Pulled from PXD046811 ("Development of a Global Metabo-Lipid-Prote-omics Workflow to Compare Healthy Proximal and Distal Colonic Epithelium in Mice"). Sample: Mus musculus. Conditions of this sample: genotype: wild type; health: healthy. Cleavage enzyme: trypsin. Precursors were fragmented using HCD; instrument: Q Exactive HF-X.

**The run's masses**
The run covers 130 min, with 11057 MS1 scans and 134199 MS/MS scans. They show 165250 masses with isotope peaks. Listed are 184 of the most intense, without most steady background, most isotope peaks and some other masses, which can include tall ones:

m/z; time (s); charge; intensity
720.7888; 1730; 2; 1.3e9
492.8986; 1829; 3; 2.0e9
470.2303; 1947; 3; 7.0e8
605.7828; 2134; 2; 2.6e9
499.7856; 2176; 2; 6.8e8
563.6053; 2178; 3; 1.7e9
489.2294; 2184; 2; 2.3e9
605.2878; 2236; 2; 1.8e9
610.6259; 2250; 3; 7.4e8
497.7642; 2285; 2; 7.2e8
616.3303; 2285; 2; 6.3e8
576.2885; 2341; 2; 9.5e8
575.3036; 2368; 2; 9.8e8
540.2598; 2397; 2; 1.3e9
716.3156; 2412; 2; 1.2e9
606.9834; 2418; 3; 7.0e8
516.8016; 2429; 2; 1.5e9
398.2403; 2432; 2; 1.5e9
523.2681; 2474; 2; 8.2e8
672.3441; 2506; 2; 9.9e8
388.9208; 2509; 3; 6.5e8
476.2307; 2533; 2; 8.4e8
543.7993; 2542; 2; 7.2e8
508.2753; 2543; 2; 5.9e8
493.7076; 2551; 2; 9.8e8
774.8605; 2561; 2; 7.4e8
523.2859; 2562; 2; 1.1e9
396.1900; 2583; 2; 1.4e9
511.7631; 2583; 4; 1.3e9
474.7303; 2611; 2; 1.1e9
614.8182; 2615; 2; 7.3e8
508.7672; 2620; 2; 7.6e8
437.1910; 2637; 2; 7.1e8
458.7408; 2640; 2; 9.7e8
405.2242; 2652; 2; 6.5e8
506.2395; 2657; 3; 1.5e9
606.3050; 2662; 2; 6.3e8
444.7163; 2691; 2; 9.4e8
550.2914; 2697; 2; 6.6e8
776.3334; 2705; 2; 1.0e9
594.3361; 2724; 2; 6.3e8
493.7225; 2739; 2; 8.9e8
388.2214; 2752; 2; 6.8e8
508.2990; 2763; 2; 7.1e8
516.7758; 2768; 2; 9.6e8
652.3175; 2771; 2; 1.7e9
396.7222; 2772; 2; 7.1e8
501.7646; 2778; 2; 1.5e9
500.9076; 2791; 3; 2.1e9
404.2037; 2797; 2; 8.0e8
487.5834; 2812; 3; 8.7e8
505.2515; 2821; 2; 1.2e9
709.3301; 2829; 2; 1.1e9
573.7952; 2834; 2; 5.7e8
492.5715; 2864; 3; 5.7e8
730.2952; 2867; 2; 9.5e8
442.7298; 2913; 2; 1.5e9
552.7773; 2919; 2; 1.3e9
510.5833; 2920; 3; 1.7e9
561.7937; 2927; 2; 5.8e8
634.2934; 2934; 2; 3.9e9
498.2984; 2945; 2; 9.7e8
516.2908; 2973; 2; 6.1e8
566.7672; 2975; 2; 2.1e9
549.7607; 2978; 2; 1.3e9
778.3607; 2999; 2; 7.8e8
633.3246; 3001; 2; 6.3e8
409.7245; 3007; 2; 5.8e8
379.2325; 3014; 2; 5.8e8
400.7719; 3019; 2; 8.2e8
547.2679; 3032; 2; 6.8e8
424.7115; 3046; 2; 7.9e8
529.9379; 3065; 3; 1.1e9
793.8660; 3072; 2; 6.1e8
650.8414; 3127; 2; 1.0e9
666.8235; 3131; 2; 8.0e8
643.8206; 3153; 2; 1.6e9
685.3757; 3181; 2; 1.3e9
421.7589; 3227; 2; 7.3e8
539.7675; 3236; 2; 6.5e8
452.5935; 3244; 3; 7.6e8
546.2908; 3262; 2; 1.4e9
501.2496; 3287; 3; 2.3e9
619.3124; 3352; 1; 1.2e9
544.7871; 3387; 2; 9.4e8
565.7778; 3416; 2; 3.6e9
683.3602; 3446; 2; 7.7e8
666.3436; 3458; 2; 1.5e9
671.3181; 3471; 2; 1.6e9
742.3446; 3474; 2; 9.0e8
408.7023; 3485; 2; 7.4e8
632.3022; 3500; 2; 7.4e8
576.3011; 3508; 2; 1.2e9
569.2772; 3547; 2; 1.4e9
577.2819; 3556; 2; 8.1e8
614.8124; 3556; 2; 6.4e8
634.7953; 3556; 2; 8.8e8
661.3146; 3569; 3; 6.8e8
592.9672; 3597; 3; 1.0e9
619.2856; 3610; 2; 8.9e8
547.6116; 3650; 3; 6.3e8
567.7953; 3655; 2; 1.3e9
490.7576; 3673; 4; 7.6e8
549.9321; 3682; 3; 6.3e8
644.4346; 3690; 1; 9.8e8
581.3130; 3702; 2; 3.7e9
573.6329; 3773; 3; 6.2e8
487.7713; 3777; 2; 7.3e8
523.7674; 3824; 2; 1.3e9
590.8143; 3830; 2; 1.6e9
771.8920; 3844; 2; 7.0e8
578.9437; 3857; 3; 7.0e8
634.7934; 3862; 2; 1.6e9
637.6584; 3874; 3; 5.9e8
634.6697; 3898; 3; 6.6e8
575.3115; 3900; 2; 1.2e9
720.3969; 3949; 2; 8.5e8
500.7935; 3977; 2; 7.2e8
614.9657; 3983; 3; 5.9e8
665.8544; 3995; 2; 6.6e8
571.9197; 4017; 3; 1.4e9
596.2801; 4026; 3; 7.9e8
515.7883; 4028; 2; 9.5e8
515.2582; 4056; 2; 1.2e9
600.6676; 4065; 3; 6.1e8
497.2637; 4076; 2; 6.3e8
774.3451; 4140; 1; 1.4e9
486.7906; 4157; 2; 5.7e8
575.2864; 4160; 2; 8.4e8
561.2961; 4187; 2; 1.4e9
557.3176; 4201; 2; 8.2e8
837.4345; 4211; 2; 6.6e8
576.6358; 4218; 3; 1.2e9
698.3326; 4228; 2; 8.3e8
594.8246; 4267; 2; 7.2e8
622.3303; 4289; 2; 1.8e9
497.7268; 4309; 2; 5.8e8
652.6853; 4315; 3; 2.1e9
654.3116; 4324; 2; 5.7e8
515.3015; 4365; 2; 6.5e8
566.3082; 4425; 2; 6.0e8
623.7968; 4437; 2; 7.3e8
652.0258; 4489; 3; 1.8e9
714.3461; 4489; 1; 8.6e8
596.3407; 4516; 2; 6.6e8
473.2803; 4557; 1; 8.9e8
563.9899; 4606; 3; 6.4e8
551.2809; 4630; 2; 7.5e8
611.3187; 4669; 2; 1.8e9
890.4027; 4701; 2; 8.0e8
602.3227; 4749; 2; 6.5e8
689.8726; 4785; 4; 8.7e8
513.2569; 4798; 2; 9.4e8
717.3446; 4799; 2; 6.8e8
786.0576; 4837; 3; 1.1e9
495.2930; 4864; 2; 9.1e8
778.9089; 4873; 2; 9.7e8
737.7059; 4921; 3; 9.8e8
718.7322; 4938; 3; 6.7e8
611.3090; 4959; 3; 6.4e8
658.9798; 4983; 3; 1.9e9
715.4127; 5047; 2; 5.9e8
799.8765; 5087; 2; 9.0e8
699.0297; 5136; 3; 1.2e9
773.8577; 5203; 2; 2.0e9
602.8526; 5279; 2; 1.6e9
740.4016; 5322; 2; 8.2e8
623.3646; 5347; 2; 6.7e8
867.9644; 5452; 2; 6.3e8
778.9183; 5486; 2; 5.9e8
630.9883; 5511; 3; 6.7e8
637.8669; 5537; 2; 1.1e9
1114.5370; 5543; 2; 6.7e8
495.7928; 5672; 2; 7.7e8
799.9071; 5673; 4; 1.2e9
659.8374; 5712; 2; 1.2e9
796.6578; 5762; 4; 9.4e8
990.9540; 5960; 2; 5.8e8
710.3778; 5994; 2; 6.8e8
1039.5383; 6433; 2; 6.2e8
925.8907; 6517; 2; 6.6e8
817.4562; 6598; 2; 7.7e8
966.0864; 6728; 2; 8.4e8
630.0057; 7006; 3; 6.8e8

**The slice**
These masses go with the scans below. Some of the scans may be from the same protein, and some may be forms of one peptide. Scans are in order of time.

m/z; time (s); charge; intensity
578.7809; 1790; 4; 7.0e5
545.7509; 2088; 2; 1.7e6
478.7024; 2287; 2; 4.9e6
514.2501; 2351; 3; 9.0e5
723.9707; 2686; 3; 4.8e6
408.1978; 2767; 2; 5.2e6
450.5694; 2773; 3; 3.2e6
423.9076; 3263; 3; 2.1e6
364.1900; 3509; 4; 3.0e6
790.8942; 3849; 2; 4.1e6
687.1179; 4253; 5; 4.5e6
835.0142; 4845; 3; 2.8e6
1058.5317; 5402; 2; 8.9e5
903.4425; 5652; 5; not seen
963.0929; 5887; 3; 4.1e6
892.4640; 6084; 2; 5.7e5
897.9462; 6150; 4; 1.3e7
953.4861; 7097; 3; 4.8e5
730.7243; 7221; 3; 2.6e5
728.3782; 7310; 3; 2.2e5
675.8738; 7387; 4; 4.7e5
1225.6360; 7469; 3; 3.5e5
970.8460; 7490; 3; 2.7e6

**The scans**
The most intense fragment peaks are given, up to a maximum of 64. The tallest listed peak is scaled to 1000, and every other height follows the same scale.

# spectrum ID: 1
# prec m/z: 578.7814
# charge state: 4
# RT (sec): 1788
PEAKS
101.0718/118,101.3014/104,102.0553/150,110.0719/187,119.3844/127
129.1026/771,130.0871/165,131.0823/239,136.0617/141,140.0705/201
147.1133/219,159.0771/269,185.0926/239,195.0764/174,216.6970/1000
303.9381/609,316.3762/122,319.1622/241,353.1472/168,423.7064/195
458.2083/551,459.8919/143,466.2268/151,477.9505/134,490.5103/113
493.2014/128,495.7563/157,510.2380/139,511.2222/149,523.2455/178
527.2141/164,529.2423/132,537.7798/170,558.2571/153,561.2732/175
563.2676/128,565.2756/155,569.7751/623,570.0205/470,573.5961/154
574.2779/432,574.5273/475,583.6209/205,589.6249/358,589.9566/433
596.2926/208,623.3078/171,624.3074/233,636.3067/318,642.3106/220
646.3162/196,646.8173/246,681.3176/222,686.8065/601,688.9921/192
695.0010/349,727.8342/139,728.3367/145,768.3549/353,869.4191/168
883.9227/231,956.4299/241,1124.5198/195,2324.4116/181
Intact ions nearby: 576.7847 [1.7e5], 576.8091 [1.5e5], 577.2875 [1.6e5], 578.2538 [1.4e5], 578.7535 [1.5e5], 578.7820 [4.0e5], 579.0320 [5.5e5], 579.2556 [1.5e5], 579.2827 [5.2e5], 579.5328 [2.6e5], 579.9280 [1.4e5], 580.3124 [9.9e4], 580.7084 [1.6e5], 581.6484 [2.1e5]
Annotated peaks:
* 147.11 = y1 +K
* 319.16 = y3 +GD
* 466.23 = y4 +F
* 523.25 = y5 +G
* 624.31 = y6 +T
* 681.32 = y7 +G
* 768.35 = y8 +S
* 956.43 = y10 +ST
* 1124.52 = y12 +PA
* 727.83 = y15(2+) +SDK
* 883.92 = y18(2+) +PSK
* 589.62 = y18(3+)
* 623.31 = y19(3+) +T
* 642.31 = y20(3+) +G
* 695.00 = y22(3+) +GT
* 129.10 = y1-H2O
* 130.09 = y1-NH3
* 101.07 = a1
* 574.28 = prec-H2O(4+)
* 574.53 = prec-NH3(4+)
* 589.96 = y18(3+) M+1
* 728.34 = y15(2+) M+1
What it could be: {"QTGTGTPSKSDKPASTSGTGFGDK": "almost certain, 99%"}
Source protein: Nuclear pore complex protein Nup153 (Nup153, E9Q3G8)

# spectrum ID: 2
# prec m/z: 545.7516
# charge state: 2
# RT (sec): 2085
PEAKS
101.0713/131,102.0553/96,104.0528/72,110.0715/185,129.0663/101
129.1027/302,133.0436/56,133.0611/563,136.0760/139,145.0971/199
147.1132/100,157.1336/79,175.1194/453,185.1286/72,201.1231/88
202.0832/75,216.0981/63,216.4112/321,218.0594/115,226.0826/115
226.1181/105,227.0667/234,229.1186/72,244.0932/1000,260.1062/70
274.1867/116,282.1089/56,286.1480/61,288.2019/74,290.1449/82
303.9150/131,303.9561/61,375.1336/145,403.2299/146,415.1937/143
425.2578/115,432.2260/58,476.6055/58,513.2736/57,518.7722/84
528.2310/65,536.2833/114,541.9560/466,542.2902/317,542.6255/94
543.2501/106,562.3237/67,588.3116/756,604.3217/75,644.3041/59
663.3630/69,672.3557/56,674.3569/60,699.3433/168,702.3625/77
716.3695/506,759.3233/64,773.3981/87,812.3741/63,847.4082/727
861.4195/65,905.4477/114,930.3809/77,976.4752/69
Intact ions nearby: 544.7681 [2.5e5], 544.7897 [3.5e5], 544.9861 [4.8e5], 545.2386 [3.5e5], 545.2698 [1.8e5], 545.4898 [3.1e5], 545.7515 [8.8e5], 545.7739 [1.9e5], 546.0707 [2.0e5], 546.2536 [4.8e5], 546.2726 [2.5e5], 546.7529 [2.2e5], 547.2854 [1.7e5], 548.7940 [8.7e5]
Annotated peaks:
* 175.12 = y1 +R
* 290.14 = y2 +D
* 403.23 = y3 +L
* 588.31 = y5 +GQ
* 716.37 = y6 +Q
* 847.41 = y7 +M
* 244.09 = b2 +DQ
* 375.13 = b3 +M
* 513.27 = y4-H2O
* 286.15 = y5-NH3(2+)
* 699.34 = y6-NH3
* 226.08 = b2-H2O
* 227.07 = b2-NH3
* 216.10 = a2
* 201.12 = int(LD-CO)
* 229.12 = int(LD)
* 260.11 = int(QM)
* 101.07 = immonium Q
* 104.05 = immonium M
What it could be: {"DQMQGQLDR": "almost certain, 99%"}
Source protein: Pleckstrin homology domain containing, family A member 5 (Plekha5, E9Q6H8)

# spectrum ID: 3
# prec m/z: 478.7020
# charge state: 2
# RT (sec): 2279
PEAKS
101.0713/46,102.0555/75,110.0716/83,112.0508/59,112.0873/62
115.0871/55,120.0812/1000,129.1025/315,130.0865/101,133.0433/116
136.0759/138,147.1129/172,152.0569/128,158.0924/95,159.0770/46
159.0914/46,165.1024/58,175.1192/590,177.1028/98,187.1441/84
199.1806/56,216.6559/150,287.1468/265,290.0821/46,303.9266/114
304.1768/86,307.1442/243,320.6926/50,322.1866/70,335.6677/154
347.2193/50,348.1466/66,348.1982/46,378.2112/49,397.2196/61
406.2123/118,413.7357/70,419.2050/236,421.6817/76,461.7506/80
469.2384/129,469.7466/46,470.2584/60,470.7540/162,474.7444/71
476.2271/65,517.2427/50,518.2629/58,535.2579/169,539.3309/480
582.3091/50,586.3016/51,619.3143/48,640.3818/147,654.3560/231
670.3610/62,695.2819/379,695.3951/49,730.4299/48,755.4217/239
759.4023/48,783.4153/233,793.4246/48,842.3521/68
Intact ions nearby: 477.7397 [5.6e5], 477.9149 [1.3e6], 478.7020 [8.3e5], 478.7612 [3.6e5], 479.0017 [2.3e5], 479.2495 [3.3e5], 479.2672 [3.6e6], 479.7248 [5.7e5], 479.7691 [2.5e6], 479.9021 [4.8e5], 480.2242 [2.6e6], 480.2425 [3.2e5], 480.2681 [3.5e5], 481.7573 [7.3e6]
Annotated peaks: no assignments
What it could be: none found

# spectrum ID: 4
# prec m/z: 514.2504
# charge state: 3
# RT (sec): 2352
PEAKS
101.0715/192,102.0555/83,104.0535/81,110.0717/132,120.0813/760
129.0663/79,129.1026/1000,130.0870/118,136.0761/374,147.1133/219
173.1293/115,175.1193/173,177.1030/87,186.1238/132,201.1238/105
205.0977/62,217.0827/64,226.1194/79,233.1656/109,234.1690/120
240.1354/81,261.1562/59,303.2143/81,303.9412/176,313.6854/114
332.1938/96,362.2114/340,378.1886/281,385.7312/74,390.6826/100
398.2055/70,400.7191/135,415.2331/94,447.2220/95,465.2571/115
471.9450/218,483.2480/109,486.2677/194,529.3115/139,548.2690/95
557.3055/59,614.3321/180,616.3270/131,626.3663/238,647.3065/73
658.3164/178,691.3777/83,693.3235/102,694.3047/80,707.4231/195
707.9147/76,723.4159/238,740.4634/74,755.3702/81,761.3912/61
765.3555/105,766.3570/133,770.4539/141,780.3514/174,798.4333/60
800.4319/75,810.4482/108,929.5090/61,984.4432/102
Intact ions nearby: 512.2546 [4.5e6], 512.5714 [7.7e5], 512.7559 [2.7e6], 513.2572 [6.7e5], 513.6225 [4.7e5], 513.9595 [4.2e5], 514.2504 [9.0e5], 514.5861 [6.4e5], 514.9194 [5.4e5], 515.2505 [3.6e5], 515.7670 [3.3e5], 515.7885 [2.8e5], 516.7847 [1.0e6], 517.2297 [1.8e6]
Annotated peaks:
* 147.11 = y1 +K
* 261.16 = y2 +N
* 332.19 = y3 +A
* 447.22 = y4 +D
* 548.27 = y5 +T
* 780.35 = y7 +S(-18.01)Y
* 390.68 = y7(2+)
* 984.44 = y9 +GF
* 415.23 = b4
* 486.27 = b5 +A
* 557.31 = b6 +A
* 614.33 = b7 +G
* 761.39 = b8 +F
* 129.10 = y1-H2O
* 130.09 = y1-NH3
* 693.32 = y6-H2O
* 694.30 = y6-NH3
* 398.21 = b4-NH3
* 529.31 = a6
* 101.07 = immonium Q
* 120.08 = immonium F
* 136.08 = immonium Y
What it could be: {"KTGQAAGFS(-18.01)YTDANK": "more likely than not, 75%", "KTGQAAGFSYT(-18.01)DANK": "less likely, 10%"}
Source protein: Cytochrome c, somatic (Cycs, P62897)

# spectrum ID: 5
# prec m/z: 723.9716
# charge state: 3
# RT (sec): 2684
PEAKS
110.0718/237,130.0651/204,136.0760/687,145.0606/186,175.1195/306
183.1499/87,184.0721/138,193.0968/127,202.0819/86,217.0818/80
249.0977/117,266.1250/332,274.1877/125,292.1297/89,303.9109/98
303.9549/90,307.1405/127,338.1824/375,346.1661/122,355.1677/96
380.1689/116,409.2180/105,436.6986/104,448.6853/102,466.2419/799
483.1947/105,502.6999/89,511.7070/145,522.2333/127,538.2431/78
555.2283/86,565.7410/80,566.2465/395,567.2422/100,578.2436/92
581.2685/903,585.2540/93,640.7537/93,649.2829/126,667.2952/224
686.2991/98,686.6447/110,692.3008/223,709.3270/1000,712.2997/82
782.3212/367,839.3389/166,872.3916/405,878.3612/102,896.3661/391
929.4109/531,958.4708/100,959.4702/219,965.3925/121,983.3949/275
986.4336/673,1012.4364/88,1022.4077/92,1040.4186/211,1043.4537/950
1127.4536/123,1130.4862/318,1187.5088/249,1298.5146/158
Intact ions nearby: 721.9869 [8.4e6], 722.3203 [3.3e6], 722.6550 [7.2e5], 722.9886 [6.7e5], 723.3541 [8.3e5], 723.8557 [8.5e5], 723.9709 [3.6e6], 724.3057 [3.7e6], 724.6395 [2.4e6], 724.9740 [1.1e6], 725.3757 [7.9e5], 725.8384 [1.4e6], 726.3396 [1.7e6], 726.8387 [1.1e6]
Annotated peaks:
* 175.12 = y1 +R
* 338.18 = y2 +Y
* 409.22 = y3 +A
* 466.24 = y4 +G
* 581.27 = y5 +D
* 709.33 = y6 +Q
* 355.17 = y6(2+)
* 872.39 = y7 +Y
* 436.70 = y7(2+)
* 929.41 = y8 +G
* 986.43 = y9 +G
* 1043.45 = y10 +G
* 522.23 = y10(2+)
* 1130.49 = y11 +S
* 1187.51 = y12 +G
* 266.13 = b2 +HQ
* 380.17 = b4 +GG
* 566.25 = b5 +W
* 667.30 = b6 +T
* 782.32 = b7 +D
* 839.34 = b8 +G
* 896.37 = b9 +G
* 448.69 = b9(2+)
* 983.39 = b10 +S
* 1040.42 = b11 +G
* 1127.45 = b12 +S
* 1298.51 = b15 +GGG
* 692.30 = y6-NH3
* 585.25 = y12-H2O(2+)
* 249.10 = b2-NH3
* 649.28 = b6-H2O
* 878.36 = b9-H2O
* 965.39 = b10-H2O
* 483.19 = b10-H2O(2+)
* 1022.41 = b11-H2O
* 511.71 = b11-H2O(2+)
* 555.23 = b12-H2O(2+)
* 640.75 = b15-H2O(2+)
* 145.06 = int(GS)
* 184.07 = int(GGS-H2O)
* 202.08 = int(GGS)
* 217.08 = int(TD)
* 292.13 = int(YQ)
* 110.07 = immonium H
* 136.08 = immonium Y
What it could be: {"HQGGWTDGGSGSGGGYQDGAYR": "almost certain, 99%"}
Source protein: Protein FAM98A (Fam98a, Q3TJZ6)

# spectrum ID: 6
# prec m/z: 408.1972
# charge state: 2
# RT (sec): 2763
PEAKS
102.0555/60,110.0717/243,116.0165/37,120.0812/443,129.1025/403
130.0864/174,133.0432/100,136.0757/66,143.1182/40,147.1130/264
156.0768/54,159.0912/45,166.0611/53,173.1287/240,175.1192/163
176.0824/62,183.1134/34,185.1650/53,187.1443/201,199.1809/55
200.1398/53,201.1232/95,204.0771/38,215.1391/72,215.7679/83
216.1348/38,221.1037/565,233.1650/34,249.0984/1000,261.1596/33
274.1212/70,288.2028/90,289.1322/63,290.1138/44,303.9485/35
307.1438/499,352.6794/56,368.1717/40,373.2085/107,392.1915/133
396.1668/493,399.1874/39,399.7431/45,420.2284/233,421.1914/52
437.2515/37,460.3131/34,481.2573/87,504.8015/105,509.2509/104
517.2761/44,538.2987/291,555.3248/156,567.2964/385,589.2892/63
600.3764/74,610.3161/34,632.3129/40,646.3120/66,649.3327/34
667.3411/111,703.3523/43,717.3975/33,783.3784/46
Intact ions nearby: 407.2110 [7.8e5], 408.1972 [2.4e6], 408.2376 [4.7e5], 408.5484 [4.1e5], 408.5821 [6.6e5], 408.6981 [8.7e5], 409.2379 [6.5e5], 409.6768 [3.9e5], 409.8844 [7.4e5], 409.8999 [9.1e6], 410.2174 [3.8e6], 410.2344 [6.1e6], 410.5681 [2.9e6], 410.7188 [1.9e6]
Annotated peaks:
* 147.11 = y1 +K
* 307.14 = y2 +C(+57.02)
* 420.23 = y3 +L
* 396.17 = b4
* 509.25 = b5 +L
* 129.10 = y1-H2O
* 130.09 = y1-NH3
* 289.13 = y2-H2O
* 290.11 = y2-NH3
* 368.17 = a4
* 399.19 = prec-H2O(2+)
* 110.07 = immonium H
* 133.04 = immonium C(cam)
What it could be: {"NGSHLC(+57.02)K": "highly likely, 90%"}
Source protein: A kinase anchor protein 11 (Akap11, E9Q777)

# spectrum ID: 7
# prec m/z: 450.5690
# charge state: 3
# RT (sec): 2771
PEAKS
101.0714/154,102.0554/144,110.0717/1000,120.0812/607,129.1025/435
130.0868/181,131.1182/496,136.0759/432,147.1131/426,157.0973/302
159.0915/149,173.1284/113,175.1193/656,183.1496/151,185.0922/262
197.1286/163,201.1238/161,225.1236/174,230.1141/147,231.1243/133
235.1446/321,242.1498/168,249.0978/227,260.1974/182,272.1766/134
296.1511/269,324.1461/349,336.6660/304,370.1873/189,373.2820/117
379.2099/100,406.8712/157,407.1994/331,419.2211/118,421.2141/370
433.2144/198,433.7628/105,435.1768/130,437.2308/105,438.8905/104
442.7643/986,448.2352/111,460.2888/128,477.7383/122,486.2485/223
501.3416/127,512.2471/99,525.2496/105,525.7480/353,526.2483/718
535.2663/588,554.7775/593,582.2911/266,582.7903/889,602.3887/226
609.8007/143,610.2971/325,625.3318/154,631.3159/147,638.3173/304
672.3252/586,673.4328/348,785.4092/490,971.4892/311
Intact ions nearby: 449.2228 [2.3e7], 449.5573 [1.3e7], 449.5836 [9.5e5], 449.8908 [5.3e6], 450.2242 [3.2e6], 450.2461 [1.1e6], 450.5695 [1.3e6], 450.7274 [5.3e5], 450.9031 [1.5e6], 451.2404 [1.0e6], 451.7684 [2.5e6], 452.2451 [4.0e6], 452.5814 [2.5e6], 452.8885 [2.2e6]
Annotated peaks:
* 175.12 = y1 +R
* 448.24 = y3 +C(+57.02)L
* 535.27 = y4 +S
* 672.33 = y5 +H
* 336.67 = y5(2+)
* 785.41 = y6 +I
* 971.49 = y7 +W
* 486.25 = y7(2+)
* 554.78 = y8(2+) +H
* 370.19 = y8(3+)
* 242.15 = b2 +LQ
* 379.21 = b3 +H
* 477.74 = y7-NH3(2+)
* 609.80 = y9-H2O(2+)
* 610.30 = y9-NH3(2+)
* 225.12 = b2-NH3
* 437.23 = int(HWI)
* 101.07 = immonium Q
* 110.07 = immonium H
* 159.09 = immonium W
What it could be: {"LQHWIHSC(+57.02)LR": "almost certain, 99%"}
Source protein: 1-phosphatidylinositol 4,5-bisphosphate phosphodiesterase delta-1 (Plcd1, Q8R3B1)

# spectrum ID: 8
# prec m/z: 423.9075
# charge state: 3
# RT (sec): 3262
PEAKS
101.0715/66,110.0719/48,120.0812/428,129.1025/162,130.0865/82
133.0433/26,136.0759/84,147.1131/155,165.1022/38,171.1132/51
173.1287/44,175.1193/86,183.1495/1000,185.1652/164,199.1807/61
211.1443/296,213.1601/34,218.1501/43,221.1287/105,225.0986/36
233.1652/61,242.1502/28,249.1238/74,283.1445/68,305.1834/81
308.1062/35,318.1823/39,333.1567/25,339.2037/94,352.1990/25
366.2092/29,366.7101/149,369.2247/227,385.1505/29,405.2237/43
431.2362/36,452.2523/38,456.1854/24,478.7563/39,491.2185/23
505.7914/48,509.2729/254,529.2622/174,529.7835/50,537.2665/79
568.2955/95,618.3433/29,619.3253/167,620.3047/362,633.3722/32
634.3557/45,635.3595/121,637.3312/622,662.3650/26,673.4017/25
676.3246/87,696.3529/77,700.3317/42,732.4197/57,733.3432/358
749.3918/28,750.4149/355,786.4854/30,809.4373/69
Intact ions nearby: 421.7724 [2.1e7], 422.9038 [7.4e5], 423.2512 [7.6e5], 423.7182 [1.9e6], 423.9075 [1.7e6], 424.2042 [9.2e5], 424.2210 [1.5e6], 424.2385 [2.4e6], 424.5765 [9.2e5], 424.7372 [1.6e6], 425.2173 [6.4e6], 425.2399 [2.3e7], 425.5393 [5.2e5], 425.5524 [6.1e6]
Annotated peaks:
* 175.12 = y1 +R
* 431.24 = y3 +QQ
* 568.30 = y4 +H
* 696.35 = y5 +Q
* 809.44 = y6 +L
* 405.22 = y6(2+)
* 478.76 = y7(2+) +F
* 213.16 = b2 +LV
* 185.17 = a2
* 635.36 = prec(2+)
* 101.07 = immonium Q
* 110.07 = immonium H
* 120.08 = immonium F
What it could be: {"LVTFLQHQQR": "almost certain, 99%"}
Source protein: 1-phosphatidylinositol 4,5-bisphosphate phosphodiesterase delta-1 (Plcd1, Q8R3B1)
Apparently also in the isolation window: IGFC(+57.02)PPR/2 at m/z 423.72, with b2 171.11, b3 318.18, y3 369.22, y5 676.32, y6 733.34

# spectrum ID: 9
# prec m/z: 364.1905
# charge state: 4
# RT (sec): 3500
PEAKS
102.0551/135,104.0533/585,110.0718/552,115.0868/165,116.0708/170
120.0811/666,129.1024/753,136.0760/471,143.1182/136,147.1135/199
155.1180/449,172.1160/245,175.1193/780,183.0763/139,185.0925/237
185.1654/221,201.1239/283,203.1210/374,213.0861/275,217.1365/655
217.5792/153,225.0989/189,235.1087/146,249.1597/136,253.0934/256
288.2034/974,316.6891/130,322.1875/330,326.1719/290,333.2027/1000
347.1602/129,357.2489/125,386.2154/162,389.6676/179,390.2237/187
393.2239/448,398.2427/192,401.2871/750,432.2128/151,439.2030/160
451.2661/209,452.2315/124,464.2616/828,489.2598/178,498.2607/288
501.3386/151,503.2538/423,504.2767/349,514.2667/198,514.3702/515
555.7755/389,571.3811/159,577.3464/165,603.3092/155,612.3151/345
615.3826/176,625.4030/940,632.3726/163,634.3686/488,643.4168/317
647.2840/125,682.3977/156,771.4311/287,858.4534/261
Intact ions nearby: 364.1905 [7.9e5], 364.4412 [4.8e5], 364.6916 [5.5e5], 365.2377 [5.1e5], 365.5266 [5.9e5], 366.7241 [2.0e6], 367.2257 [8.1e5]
Annotated peaks:
* 175.12 = y1 +R
* 322.19 = y2 +F
* 393.22 = y3 +A
* 464.26 = y4 +A
* 577.35 = y5 +L
* 634.37 = y6 +G
* 771.43 = y7 +H
* 386.22 = y7(2+)
* 858.45 = y8 +S
* 498.26 = y9(2+) +H
* 555.78 = y10(2+) +D
* 612.32 = y11(2+) +L
* 452.23 = y12(3+) +M
* 439.20 = b8(2+)
* 489.26 = y9-H2O(2+)
* 603.31 = y11-H2O(2+)
* 203.12 = a2
* 104.05 = immonium M
* 110.07 = immonium H
* 120.08 = immonium F
What it could be: {"VMLDHSHGLAAFR": "almost certain, 99%"}
Source protein: Gamma-glutamylaminecyclotransferase (Ggact, Q923B0)

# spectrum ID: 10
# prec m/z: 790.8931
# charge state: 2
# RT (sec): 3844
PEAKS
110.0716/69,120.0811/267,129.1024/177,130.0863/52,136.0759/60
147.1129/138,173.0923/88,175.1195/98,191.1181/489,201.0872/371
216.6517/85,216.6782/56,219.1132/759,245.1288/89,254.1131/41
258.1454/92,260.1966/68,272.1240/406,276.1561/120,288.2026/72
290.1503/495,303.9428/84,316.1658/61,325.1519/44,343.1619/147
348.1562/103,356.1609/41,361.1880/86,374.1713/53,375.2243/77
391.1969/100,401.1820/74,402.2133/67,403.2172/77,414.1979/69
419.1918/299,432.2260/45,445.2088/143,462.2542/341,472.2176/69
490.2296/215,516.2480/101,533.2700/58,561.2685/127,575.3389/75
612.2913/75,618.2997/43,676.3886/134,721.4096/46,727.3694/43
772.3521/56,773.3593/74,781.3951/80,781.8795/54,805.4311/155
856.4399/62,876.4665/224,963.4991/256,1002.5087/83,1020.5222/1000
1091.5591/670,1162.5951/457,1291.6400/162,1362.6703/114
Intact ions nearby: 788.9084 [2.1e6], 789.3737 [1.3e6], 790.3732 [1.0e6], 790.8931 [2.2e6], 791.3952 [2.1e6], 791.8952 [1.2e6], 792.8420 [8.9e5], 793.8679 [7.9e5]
Annotated peaks:
* 147.11 = y1 +K
* 276.16 = y2 +E
* 375.22 = y3 +V
* 462.25 = y4 +S
* 575.34 = y5 +L
* 676.39 = y6 +T
* 805.43 = y7 +E
* 876.47 = y8 +A
* 963.50 = y9 +S
* 1020.52 = y10 +G
* 1091.56 = y11 +A
* 1162.60 = y12 +A
* 1291.64 = y13 +E
* 1362.67 = y14 +A
* 219.11 = b2 +AF
* 290.15 = b3 +A
* 419.19 = b4 +E
* 490.23 = b5 +A
* 561.27 = b6 +A
* 129.10 = y1-H2O
* 130.09 = y1-NH3
* 258.15 = y2-H2O
* 1002.51 = y10-H2O
* 401.18 = b4-H2O
* 472.22 = b5-H2O
* 191.12 = a2
* 391.20 = a4
* 533.27 = a6
* 173.09 = int(AE-CO)
* 201.09 = int(AE)
* 254.11 = int(AEA-H2O)
* 272.12 = int(AEA)
* 343.16 = int(AEAA)
* 348.16 = int(FAE)
* 120.08 = immonium F
What it could be: {"AFAEAAGSAETLSVEK": "almost certain, 99%"}
Source protein: 1-phosphatidylinositol 4,5-bisphosphate phosphodiesterase delta-1 (Plcd1, Q8R3B1)

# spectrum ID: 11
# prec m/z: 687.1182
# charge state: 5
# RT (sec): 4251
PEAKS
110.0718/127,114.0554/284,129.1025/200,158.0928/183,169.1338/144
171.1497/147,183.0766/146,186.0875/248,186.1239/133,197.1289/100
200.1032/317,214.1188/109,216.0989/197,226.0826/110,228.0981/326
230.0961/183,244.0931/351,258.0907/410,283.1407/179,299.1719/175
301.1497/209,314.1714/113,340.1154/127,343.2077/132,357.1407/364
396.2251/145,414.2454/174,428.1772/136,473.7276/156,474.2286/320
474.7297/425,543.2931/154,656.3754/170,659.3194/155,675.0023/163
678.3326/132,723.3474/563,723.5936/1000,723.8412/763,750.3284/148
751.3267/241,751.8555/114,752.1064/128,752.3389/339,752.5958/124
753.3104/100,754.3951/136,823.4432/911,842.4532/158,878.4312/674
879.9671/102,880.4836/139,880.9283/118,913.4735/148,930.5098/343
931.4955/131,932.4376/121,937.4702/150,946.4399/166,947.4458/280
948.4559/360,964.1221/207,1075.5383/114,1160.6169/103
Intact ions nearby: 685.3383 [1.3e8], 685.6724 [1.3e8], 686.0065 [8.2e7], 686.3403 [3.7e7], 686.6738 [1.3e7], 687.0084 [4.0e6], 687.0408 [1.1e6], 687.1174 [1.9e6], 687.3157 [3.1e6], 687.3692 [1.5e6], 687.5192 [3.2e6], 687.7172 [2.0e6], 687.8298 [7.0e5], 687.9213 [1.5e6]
Annotated peaks:
* 754.40 = y20(3+)
* 878.43 = y23(3+) +PC(+57.02)D
* 964.12 = y25(3+) +PC(+57.02)
* 114.06 = b1 +(+42.01)-A
* 228.10 = b2 +N
* 357.14 = b3 +E
* 428.18 = b4 +A
* 129.10 = y1-H2O
* 340.12 = b3-NH3
* 200.10 = a2
* 110.07 = immonium H
What it could be: {"(+42.01)-ANEANPC(+57.02)PC(+57.02)DIGHKLEYGGMGHEVQVEHIK": "about even, 60%"}
Source protein: Carboxymethylenebutenolidase homolog (Cmbl, Q8R1G2), if the peptide is right

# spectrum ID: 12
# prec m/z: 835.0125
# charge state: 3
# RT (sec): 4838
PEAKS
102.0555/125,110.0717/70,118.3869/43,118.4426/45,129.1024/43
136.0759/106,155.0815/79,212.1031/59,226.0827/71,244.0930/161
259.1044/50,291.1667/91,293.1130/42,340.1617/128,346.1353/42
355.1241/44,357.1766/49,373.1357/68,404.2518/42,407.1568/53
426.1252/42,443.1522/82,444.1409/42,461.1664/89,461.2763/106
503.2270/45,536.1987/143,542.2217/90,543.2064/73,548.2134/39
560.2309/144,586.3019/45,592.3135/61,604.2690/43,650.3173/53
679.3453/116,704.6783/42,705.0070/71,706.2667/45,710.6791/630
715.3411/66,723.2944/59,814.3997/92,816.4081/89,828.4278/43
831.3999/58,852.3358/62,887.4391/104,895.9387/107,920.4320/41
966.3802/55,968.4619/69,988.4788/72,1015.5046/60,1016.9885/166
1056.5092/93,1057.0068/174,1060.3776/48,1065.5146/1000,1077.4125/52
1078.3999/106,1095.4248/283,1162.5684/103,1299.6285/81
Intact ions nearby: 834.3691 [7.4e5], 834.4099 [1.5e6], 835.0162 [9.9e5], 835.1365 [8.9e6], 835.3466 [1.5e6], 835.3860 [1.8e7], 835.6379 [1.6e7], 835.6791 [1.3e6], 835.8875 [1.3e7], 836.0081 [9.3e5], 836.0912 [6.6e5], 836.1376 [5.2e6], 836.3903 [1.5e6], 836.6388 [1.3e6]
Annotated peaks:
* 586.30 = y4
* 715.34 = y5 +E
* 828.43 = y6 +I
* 1060.38 = b9
* 102.06 = a1
* 110.07 = immonium H
* 136.08 = immonium Y
What it could be: {"EC(+57.02)DHSQTDSLEDEEIETFYR": "about even, 60%"}
Source protein: 1-phosphatidylinositol 4,5-bisphosphate phosphodiesterase delta-1 (Plcd1, Q8R3B1), if the peptide is right

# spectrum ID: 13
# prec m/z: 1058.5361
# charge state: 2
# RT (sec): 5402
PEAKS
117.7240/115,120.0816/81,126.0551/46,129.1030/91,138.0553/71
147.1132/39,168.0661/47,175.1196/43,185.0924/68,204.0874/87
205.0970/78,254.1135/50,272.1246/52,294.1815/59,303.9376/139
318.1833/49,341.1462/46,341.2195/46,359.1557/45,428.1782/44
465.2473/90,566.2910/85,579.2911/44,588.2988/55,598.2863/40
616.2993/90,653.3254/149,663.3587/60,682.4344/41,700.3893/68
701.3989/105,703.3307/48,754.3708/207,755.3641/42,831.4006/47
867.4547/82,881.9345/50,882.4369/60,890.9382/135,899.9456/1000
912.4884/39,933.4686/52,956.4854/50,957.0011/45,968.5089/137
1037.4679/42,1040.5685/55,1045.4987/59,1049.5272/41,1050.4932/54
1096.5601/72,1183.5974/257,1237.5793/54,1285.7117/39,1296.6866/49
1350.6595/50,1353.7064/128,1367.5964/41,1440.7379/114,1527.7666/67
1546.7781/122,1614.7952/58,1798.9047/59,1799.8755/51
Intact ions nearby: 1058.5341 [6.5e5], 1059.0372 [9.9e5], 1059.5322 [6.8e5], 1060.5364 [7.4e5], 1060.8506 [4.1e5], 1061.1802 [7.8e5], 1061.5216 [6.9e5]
Annotated peaks:
* 147.11 = y1 +K
* 294.18 = y2 +F
* 465.25 = y4 +GN
* 566.29 = y5 +T
* 653.33 = y6 +S
* 754.37 = y7 +T
* 867.45 = y8 +L
* 968.51 = y9 +T
* 1096.56 = y10 +Q
* 1183.60 = y11 +S
* 1296.69 = y12 +L
* 1353.71 = y13 +G
* 1440.74 = y14 +S
* 1527.77 = y15 +S
* 1614.80 = y16 +S
* 1798.90 = y18 +PS
* 899.95 = y18(2+)
* 956.49 = y19(2+) +I
* 205.10 = b2 +FG
* 318.18 = b3 +I
* 933.47 = b10
* 129.10 = y1-H2O
* 890.94 = y18-H2O(2+)
* 1049.53 = prec-H2O(2+)
* 185.09 = int(PS)
* 254.11 = int(PSS-H2O)
* 272.12 = int(PSS)
* 359.16 = int(PSSS)
* 120.08 = immonium F
What it could be: {"FGIPSSSSGLSQTLTSTGNFK": "almost certain, 99%"}
Source protein: Nuclear pore complex protein Nup153 (Nup153, E9Q3G8)

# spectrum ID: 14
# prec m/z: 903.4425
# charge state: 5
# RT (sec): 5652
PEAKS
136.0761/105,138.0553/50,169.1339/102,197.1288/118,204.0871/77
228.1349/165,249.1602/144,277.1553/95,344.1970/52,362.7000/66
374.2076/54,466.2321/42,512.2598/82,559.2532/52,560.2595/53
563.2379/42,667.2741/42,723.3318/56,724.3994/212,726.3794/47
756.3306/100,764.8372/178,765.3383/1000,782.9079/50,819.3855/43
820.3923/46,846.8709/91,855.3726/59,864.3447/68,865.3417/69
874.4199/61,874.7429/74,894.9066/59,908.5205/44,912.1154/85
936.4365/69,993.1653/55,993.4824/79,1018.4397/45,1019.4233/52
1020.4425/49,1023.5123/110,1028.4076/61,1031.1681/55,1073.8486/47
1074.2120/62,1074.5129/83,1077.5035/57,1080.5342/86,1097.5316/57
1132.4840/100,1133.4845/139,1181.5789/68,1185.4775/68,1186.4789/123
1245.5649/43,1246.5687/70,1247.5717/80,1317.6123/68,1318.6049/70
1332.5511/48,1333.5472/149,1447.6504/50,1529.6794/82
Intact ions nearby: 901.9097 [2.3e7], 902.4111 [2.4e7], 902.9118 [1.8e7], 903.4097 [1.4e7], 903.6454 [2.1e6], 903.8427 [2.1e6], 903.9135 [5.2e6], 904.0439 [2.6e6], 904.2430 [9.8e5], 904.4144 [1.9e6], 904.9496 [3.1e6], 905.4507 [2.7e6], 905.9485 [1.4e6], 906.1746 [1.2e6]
Annotated peaks:
* 1023.51 = y9
* 512.26 = y9(2+)
* 1080.53 = y10 +G
* 1181.58 = y11 +T
* 874.42 = b22(3+)
* 912.12 = b23(3+) +L
* 1031.17 = b26(3+) +LED
* 1073.85 = b27(3+) +Q
* 1018.44 = b8-NH3
* 136.08 = immonium Y
What it could be: {"RVYQDMNQPLSHYLVSSSHNTYLLEDQLTGPSSTEAYIR": "about even, 60%"}
Source protein: 1-phosphatidylinositol 4,5-bisphosphate phosphodiesterase delta-1 (Plcd1, Q8R3B1), if the peptide is right
Apparently also in the isolation window: IYPVFGTYWDNC(+57.02)NR/2 at m/z 902.91, with b2 277.16, b3 374.21, y4 563.24, y6 864.34, y9 1185.48, y10 1332.55

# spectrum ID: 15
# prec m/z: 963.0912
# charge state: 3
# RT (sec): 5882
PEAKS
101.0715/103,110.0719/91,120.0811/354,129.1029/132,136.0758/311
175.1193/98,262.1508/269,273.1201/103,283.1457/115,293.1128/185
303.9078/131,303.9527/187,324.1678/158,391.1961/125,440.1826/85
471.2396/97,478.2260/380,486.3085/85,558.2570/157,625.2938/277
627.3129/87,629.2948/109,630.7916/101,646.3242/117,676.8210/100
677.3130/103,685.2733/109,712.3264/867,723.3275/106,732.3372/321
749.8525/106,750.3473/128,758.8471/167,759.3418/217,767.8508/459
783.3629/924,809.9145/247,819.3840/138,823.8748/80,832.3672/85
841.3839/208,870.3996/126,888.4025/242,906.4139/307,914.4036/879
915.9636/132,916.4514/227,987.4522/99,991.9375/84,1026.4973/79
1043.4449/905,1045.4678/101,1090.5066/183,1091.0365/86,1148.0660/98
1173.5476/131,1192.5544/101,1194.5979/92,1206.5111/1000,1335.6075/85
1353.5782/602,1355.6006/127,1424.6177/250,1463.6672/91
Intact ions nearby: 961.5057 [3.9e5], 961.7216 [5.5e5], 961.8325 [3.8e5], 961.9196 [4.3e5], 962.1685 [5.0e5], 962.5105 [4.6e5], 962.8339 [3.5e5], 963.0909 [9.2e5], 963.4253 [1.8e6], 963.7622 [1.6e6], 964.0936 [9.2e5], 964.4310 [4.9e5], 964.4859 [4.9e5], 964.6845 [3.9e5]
Annotated peaks:
* 175.12 = y1 +R
* 262.15 = y2 +S
* 391.20 = y3 +E
* 478.23 = y4 +S
* 625.29 = y5 +F
* 712.33 = y6 +S
* 783.36 = y7 +A
* 914.40 = y8 +M
* 1043.44 = y9 +E
* 1206.51 = y10 +Y
* 1353.58 = y11 +F
* 1424.62 = y12 +A
* 324.17 = b3 +SVH
* 471.24 = b4 +F
* 732.34 = b7 +GGF
* 819.38 = b8 +S
* 906.41 = b9 +S
* 1090.51 = b11 +PS
* 1335.61 = b14 +TSG
* 1463.67 = b15 +Q
* 767.85 = b16(2+) +A
* 841.38 = b17(2+) +F
* 888.40 = b9-H2O
* 1173.55 = b12-H2O
* 630.79 = b13-H2O(2+)
* 723.33 = b15-H2O(2+)
* 758.85 = b16-H2O(2+)
* 759.34 = b16-NH3(2+)
* 273.12 = int(SGQ)
* 293.11 = int(YE)
* 440.18 = int(FYE)
* 101.07 = immonium Q
* 110.07 = immonium H
* 120.08 = immonium F
* 136.08 = immonium Y
What it could be: {"SVHFGGFSSPSTSGQAFYEMASFSESR": "almost certain, 99%"}
Source protein: 1-phosphatidylinositol 4,5-bisphosphate phosphodiesterase delta-1 (Plcd1, Q8R3B1)

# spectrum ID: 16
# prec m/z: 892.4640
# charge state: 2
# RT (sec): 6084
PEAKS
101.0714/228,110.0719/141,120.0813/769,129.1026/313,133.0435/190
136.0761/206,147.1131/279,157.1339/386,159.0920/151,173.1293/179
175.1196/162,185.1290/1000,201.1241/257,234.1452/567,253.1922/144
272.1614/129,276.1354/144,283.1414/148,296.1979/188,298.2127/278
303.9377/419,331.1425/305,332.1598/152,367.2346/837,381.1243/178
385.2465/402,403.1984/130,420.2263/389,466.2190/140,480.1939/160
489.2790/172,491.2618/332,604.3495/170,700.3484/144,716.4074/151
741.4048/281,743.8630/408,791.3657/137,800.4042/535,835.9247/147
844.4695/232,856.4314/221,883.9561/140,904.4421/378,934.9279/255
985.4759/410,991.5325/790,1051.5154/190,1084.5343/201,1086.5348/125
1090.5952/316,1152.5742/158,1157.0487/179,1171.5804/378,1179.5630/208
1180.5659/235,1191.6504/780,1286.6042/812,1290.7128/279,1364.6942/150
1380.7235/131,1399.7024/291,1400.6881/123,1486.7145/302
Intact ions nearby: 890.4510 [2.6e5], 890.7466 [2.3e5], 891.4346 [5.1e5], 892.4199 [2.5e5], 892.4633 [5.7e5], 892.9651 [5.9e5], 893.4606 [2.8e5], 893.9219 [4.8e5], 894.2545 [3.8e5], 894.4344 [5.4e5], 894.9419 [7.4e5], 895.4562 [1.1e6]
Annotated peaks:
* 175.12 = y1 +R
* 489.28 = y4 +SNL
* 716.41 = y6 +NI
* 844.47 = y7 +Q
* 991.53 = y8 +F
* 1090.60 = y9 +V
* 1191.65 = y10 +T
* 1290.71 = y11 +V
* 835.92 = y14(2+) +GC(+57.02)Y
* 331.14 = b3 +IGC(+57.02)
* 883.96 = prec-NH3(2+)
* 381.12 = int(GC(+57.02)Y)
* 480.19 = int(GC(+57.02)YV)
* 101.07 = immonium Q
* 120.08 = immonium F
* 133.04 = immonium C(cam)
* 136.08 = immonium Y
What it could be: {"IGC(+57.02)YVTVFQNISNLR": "almost certain, 99%"}
Source protein: Bridging integrator 2 (Bin2, D3Z6Q9)

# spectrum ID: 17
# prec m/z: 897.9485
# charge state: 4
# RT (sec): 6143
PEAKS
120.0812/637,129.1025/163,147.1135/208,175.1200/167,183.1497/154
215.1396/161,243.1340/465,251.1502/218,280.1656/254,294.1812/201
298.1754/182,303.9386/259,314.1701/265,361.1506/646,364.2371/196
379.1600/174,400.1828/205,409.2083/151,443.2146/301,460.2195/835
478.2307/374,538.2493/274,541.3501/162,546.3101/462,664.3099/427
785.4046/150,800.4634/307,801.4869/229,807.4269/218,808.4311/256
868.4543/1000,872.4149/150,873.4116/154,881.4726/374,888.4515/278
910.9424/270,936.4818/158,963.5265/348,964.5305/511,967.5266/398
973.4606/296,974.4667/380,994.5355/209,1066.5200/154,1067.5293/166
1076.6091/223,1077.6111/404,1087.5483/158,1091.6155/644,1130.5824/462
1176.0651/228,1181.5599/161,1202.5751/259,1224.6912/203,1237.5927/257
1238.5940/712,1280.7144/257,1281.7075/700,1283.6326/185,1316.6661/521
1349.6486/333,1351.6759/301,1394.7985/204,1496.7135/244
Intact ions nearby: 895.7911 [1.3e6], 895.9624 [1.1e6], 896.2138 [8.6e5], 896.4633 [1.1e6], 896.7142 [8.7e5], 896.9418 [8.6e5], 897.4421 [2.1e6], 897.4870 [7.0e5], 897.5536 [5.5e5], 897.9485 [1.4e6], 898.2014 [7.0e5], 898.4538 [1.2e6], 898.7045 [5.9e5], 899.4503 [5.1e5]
Annotated peaks:
* 147.11 = y1 +K
* 881.47 = y9
* 1091.62 = y11 +PI
* 546.31 = y11(2+)
* 785.40 = b7
* 910.94 = b16(2+)
* 1176.07 = b22(2+)
* 129.10 = y1-H2O
* 215.14 = y4-NH3(2+)
* 807.43 = y8-NH3
* 120.08 = immonium F
What it could be: {"SHLNFSVLESPALHC(+57.02)QPSTSSAFPIGSSGFSLVK": "about even, 60%"}
Source protein: Nuclear pore complex protein Nup153 (Nup153, E9Q3G8), if the peptide is right

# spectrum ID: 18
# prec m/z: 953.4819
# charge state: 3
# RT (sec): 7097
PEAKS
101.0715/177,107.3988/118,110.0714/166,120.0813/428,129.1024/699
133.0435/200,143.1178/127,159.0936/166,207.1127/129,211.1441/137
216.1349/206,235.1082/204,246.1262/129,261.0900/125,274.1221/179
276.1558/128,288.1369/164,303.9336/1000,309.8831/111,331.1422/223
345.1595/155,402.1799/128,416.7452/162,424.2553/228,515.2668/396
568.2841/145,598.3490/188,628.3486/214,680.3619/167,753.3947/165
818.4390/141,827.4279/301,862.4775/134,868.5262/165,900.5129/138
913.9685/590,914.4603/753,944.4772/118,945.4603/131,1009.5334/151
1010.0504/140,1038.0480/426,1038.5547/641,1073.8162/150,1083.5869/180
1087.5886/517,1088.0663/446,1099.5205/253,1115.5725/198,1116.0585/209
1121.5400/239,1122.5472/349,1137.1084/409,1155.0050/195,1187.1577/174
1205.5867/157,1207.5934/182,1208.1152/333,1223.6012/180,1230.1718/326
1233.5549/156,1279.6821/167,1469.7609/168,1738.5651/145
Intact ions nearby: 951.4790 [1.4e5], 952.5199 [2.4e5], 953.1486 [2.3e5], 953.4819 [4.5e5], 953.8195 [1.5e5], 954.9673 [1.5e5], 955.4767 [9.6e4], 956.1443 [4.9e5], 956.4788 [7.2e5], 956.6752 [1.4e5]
Annotated peaks:
* 276.16 = y2 +EK
* 680.36 = y6
* 827.43 = y7 +F
* 914.46 = y16(2+)
* 1116.06 = y20(2+)
* 1208.12 = y22(2+) +AL
* 331.14 = b3 +GIC(+57.02)
* 515.27 = b5 +IA
* 628.35 = b6 +L
* 129.10 = y1-H2O
* 143.12 = a2
* 345.16 = int(C(+57.02)IA)
* 101.07 = immonium Q
* 120.08 = immonium F
* 133.04 = immonium C(cam)
What it could be: {"GIC(+57.02)IALGMSKPPAN(+0.98)ITMFQFFSGIEK": "more likely than not, 65%", "GIC(+57.02)IALGMSKPPANITMFQ(+0.98)FFSGIEK": "less likely, 10%"}
Source protein: Protein FAM98A (Fam98a, Q3TJZ6), if the peptide is right

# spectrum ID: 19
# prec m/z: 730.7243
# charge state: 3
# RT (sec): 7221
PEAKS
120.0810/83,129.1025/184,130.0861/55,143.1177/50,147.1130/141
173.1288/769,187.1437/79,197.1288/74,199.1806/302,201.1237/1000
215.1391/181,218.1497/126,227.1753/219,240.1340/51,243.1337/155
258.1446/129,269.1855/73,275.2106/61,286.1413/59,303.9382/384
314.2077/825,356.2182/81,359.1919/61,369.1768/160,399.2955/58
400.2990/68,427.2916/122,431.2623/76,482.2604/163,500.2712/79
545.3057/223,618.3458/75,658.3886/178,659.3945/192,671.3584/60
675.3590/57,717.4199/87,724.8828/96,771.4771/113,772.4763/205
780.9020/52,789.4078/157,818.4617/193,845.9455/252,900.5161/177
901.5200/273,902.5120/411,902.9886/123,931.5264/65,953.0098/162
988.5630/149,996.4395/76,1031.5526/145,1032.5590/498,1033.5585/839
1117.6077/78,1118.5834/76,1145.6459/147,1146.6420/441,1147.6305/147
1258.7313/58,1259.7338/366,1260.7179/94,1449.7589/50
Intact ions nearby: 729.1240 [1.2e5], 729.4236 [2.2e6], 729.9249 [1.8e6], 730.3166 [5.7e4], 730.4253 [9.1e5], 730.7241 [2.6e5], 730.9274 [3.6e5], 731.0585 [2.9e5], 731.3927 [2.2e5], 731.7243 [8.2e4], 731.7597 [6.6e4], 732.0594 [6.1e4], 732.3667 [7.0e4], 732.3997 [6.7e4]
Annotated peaks: no assignments
What it could be: unidentified
Seems to contain ions of: TVLIMELINNVAK/2 at m/z 729.42, with y1 147.11, b2 201.12, y2 218.15, b3 314.21, b4 427.29, y4 431.26, y5 545.31, y6 658.39, y7 771.48, y8 900.52, y9 1031.55

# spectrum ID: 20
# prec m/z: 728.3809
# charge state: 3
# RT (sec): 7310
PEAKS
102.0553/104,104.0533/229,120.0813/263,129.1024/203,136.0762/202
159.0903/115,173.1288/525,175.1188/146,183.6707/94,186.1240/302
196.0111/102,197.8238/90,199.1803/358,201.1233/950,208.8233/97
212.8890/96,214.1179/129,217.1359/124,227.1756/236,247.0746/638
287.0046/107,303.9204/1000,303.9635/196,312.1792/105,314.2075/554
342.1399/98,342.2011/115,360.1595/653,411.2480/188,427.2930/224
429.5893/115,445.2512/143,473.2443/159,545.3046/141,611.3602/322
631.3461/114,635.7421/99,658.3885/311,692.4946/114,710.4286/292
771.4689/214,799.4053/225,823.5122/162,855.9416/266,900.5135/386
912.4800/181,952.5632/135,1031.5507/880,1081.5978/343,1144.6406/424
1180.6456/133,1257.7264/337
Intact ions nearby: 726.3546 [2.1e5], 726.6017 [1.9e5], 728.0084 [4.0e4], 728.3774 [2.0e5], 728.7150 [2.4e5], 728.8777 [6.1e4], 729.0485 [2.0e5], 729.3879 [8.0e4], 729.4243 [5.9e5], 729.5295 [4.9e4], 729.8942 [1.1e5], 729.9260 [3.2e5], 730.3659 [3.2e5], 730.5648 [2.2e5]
Annotated peaks:
* 175.12 = y1 +R
* 312.18 = y2 +H
* 411.25 = y3 +V
* 611.36 = y5 +TV
* 710.43 = y6 +V
* 823.51 = y7 +L
* 952.56 = y8 +E
* 1081.60 = y9 +E
* 1180.65 = y10 +V
* 799.41 = y14(2+)
* 855.94 = y15(2+) +L
* 912.48 = y16(2+) +L
* 247.07 = b2 +MD
* 360.16 = b3 +I
* 473.24 = b4 +L
* 314.21 = int(LVT)
* 342.20 = int(DIL)
* 102.06 = immonium E
* 104.05 = immonium M
What it could be: {"MDILLN(+0.98)GNMVEELVTVVHR": "more likely than not, 70%", "MDILLNGN(+0.98)MVEELVTVVHR": "less likely, 20%"}
Source protein: Translation factor Guf1, mitochondrial (Guf1, Q8C3X4)

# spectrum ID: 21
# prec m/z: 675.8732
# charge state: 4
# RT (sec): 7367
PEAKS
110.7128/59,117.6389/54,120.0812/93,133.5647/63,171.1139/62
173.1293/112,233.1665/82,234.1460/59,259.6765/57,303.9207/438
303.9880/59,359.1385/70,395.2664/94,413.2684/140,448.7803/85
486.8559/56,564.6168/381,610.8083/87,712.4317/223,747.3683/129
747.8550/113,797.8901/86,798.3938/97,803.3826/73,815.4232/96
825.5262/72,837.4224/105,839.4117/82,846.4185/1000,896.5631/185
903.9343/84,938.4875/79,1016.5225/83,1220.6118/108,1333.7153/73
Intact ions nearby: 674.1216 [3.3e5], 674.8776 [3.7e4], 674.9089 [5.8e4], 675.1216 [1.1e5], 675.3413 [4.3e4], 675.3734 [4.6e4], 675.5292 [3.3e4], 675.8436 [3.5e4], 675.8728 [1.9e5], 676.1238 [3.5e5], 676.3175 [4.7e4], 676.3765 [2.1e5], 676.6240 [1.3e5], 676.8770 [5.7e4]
Annotated peaks:
* 846.42 = y6
* 1016.52 = y8 +GI
* 1220.61 = y10 +GF
* 610.81 = y10(2+)
* 1333.72 = y11 +I
* 747.37 = y12(2+) +C(+57.02)
* 797.89 = y13(2+) +T
* 564.62 = y14(3+) +P
* 938.49 = y16(2+) +AI
* 712.43 = b6
* 825.53 = b7 +L
* 896.56 = b8 +A
* 837.42 = y14-H2O(2+)
* 171.11 = int(IG)
* 359.14 = int(PTC(+57.02))
* 395.27 = int(PLLA)
* 120.08 = immonium F
* 798.39 = y13(2+) M+1
What it could be: {"QFLLPLLAIPTC(+57.02)IGFGIHQDKYR": "highly likely, 90%"}
Source protein: Serine/threonine-protein kinase VRK3 (Vrk3, Q8K3G5)

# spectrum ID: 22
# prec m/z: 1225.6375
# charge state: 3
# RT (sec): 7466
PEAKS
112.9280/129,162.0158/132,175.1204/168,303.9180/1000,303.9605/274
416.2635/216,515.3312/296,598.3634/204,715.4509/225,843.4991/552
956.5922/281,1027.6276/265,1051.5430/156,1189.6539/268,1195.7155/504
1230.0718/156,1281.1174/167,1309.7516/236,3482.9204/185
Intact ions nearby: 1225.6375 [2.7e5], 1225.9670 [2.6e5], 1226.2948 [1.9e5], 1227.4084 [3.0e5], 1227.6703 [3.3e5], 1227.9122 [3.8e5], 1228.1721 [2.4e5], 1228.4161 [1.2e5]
Annotated peaks:
* 175.12 = y1 +R
* 416.26 = y3 +LQ
* 515.33 = y4 +V
* 715.45 = y6 +TV
* 843.50 = y7 +Q
* 956.59 = y8 +I
* 1027.63 = y9 +A
* 1195.72 = y11 +PA
* 598.36 = y11(2+)
* 1309.75 = y12 +N
* 1189.65 = b10
What it could be: {"EKYTLEQALLSASQEIEMNADNPAAIQTVVLQR isolated at M+1": "highly likely, 85%"}
Source protein: Pleckstrin homology domain containing, family A member 5 (Plekha5, E9Q6H8)

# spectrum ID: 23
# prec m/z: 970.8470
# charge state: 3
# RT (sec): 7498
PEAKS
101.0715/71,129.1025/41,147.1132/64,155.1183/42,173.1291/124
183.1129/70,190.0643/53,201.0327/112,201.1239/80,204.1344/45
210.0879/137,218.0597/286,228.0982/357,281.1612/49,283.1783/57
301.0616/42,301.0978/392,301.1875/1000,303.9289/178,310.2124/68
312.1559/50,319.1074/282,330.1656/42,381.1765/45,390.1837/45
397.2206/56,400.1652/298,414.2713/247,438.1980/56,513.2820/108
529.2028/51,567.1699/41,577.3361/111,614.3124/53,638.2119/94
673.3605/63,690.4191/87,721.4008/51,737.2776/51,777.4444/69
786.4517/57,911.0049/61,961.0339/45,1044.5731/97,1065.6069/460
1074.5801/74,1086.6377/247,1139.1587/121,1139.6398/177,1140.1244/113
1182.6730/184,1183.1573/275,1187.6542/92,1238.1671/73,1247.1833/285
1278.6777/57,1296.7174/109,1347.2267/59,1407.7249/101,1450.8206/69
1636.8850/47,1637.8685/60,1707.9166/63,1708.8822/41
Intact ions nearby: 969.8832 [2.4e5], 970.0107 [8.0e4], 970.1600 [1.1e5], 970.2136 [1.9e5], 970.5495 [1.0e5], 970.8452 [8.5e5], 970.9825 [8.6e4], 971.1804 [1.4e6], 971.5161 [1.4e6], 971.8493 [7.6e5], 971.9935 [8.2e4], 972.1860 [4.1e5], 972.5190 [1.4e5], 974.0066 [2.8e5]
Annotated peaks:
* 147.11 = y1 +K
* 204.13 = y2 +G
* 301.19 = y3 +P
* 414.27 = y4 +L
* 577.34 = y5 +Y
* 690.42 = y6 +L
* 1086.64 = y9 +PWL
* 1450.82 = y12 +HNI
* 1636.89 = y14 +GE
* 1707.92 = y15 +A
* 911.00 = y16(2+) +I
* 1065.61 = y19(2+) +PLV
* 1247.18 = y22(2+) +ESF
* 1296.72 = y23(2+) +V
* 218.06 = b2 +GC(+57.02)
* 319.11 = b3 +T
* 129.10 = y1-H2O
* 283.18 = y3-H2O
* 1238.17 = y22-H2O(2+)
* 301.10 = b3-H2O
* 400.17 = b4-H2O
* 529.20 = b5-H2O
* 190.06 = a2
* 173.13 = int(TV-CO)
* 183.11 = int(TV-H2O)
* 201.12 = int(TV)
* 310.21 = int(PLV)
* 312.16 = int(TVE-H2O)
* 330.17 = int(TVE)
* 397.22 = int(IPW)
* 786.45 = int(PWLLYL)
What it could be: {"GC(+57.02)TVESFPLVIAGEHNIPWLLYLPGK": "almost certain, 99%"}
Source protein: Gamma-glutamylaminecyclotransferase (Ggact, Q923B0)

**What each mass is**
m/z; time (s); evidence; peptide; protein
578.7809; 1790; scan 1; QTGTGTPSKSDKPASTSGTGFGDK; Nup153
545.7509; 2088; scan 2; DQMQGQLDR; Plekha5
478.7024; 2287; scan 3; not assigned; -
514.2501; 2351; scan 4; KTGQAAGFS(-18.01)YTDANK (site uncertain); Cycs
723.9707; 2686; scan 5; HQGGWTDGGSGSGGGYQDGAYR; Fam98a
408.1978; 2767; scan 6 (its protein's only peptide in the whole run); NGSHLC(+57.02)K; Akap11 (rests on one peptide)
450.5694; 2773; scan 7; LQHWIHSC(+57.02)LR; Plcd1
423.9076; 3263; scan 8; LVTFLQHQQR; Plcd1
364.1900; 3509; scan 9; VMLDHSHGLAAFR; Ggact
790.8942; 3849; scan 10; AFAEAAGSAETLSVEK; Plcd1
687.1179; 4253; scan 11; (+42.01)-ANEANPC(+57.02)PC(+57.02)DIGHKLEYGGMGHEVQVEHIK (uncertain); Cmbl, if the peptide is right
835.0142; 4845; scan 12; EC(+57.02)DHSQTDSLEDEEIETFYR (uncertain); Plcd1, if the peptide is right
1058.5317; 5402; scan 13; FGIPSSSSGLSQTLTSTGNFK; Nup153
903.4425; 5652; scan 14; RVYQDMNQPLSHYLVSSSHNTYLLEDQLTGPSSTEAYIR (uncertain); Plcd1, if the peptide is right
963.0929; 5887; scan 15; SVHFGGFSSPSTSGQAFYEMASFSESR; Plcd1
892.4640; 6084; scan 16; IGC(+57.02)YVTVFQNISNLR; Bin2
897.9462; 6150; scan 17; SHLNFSVLESPALHC(+57.02)QPSTSSAFPIGSSGFSLVK (uncertain); Nup153, if the peptide is right
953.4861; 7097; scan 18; GIC(+57.02)IALGMSKPPAN(+0.98)ITMFQFFSGIEK (uncertain); Fam98a, if the peptide is right
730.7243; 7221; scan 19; not assigned; -
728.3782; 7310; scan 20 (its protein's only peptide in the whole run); MDILLN(+0.98)GNMVEELVTVVHR (site uncertain); Guf1 (rests on one peptide)
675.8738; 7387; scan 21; QFLLPLLAIPTC(+57.02)IGFGIHQDKYR; Vrk3
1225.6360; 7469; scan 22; EKYTLEQALLSASQEIEMNADNPAAIQTVVLQR isolated at M+1; Plekha5
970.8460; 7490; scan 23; GC(+57.02)TVESFPLVIAGEHNIPWLLYLPGK; Ggact

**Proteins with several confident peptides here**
- Scans 1 and 13: 2 peptides of Nuclear pore complex protein Nup153 (Nup153, E9Q3G8). These scans cover residues 690-713 and 894-914 of its 1462 residues. Scan 17 may belong here too.
- Scans 2 and 22: 2 peptides of Pleckstrin homology domain containing, family A member 5 (Plekha5, E9Q6H8). These scans cover residues 765-797 and 837-845 of its 1269 residues.
- Scans 7, 8, 10 and 15: 4 peptides of 1-phosphatidylinositol 4,5-bisphosphate phosphodiesterase delta-1 (Plcd1, Q8R3B1). These scans cover residues 141-150, 217-242 and 501-527 of its 756 residues. Scans 12 and 14 may belong here too.
- Scans 9 and 23: 2 peptides of Gamma-glutamylaminecyclotransferase (Ggact, Q923B0). These scans cover residues 19-31 and 34-59 of its 149 residues.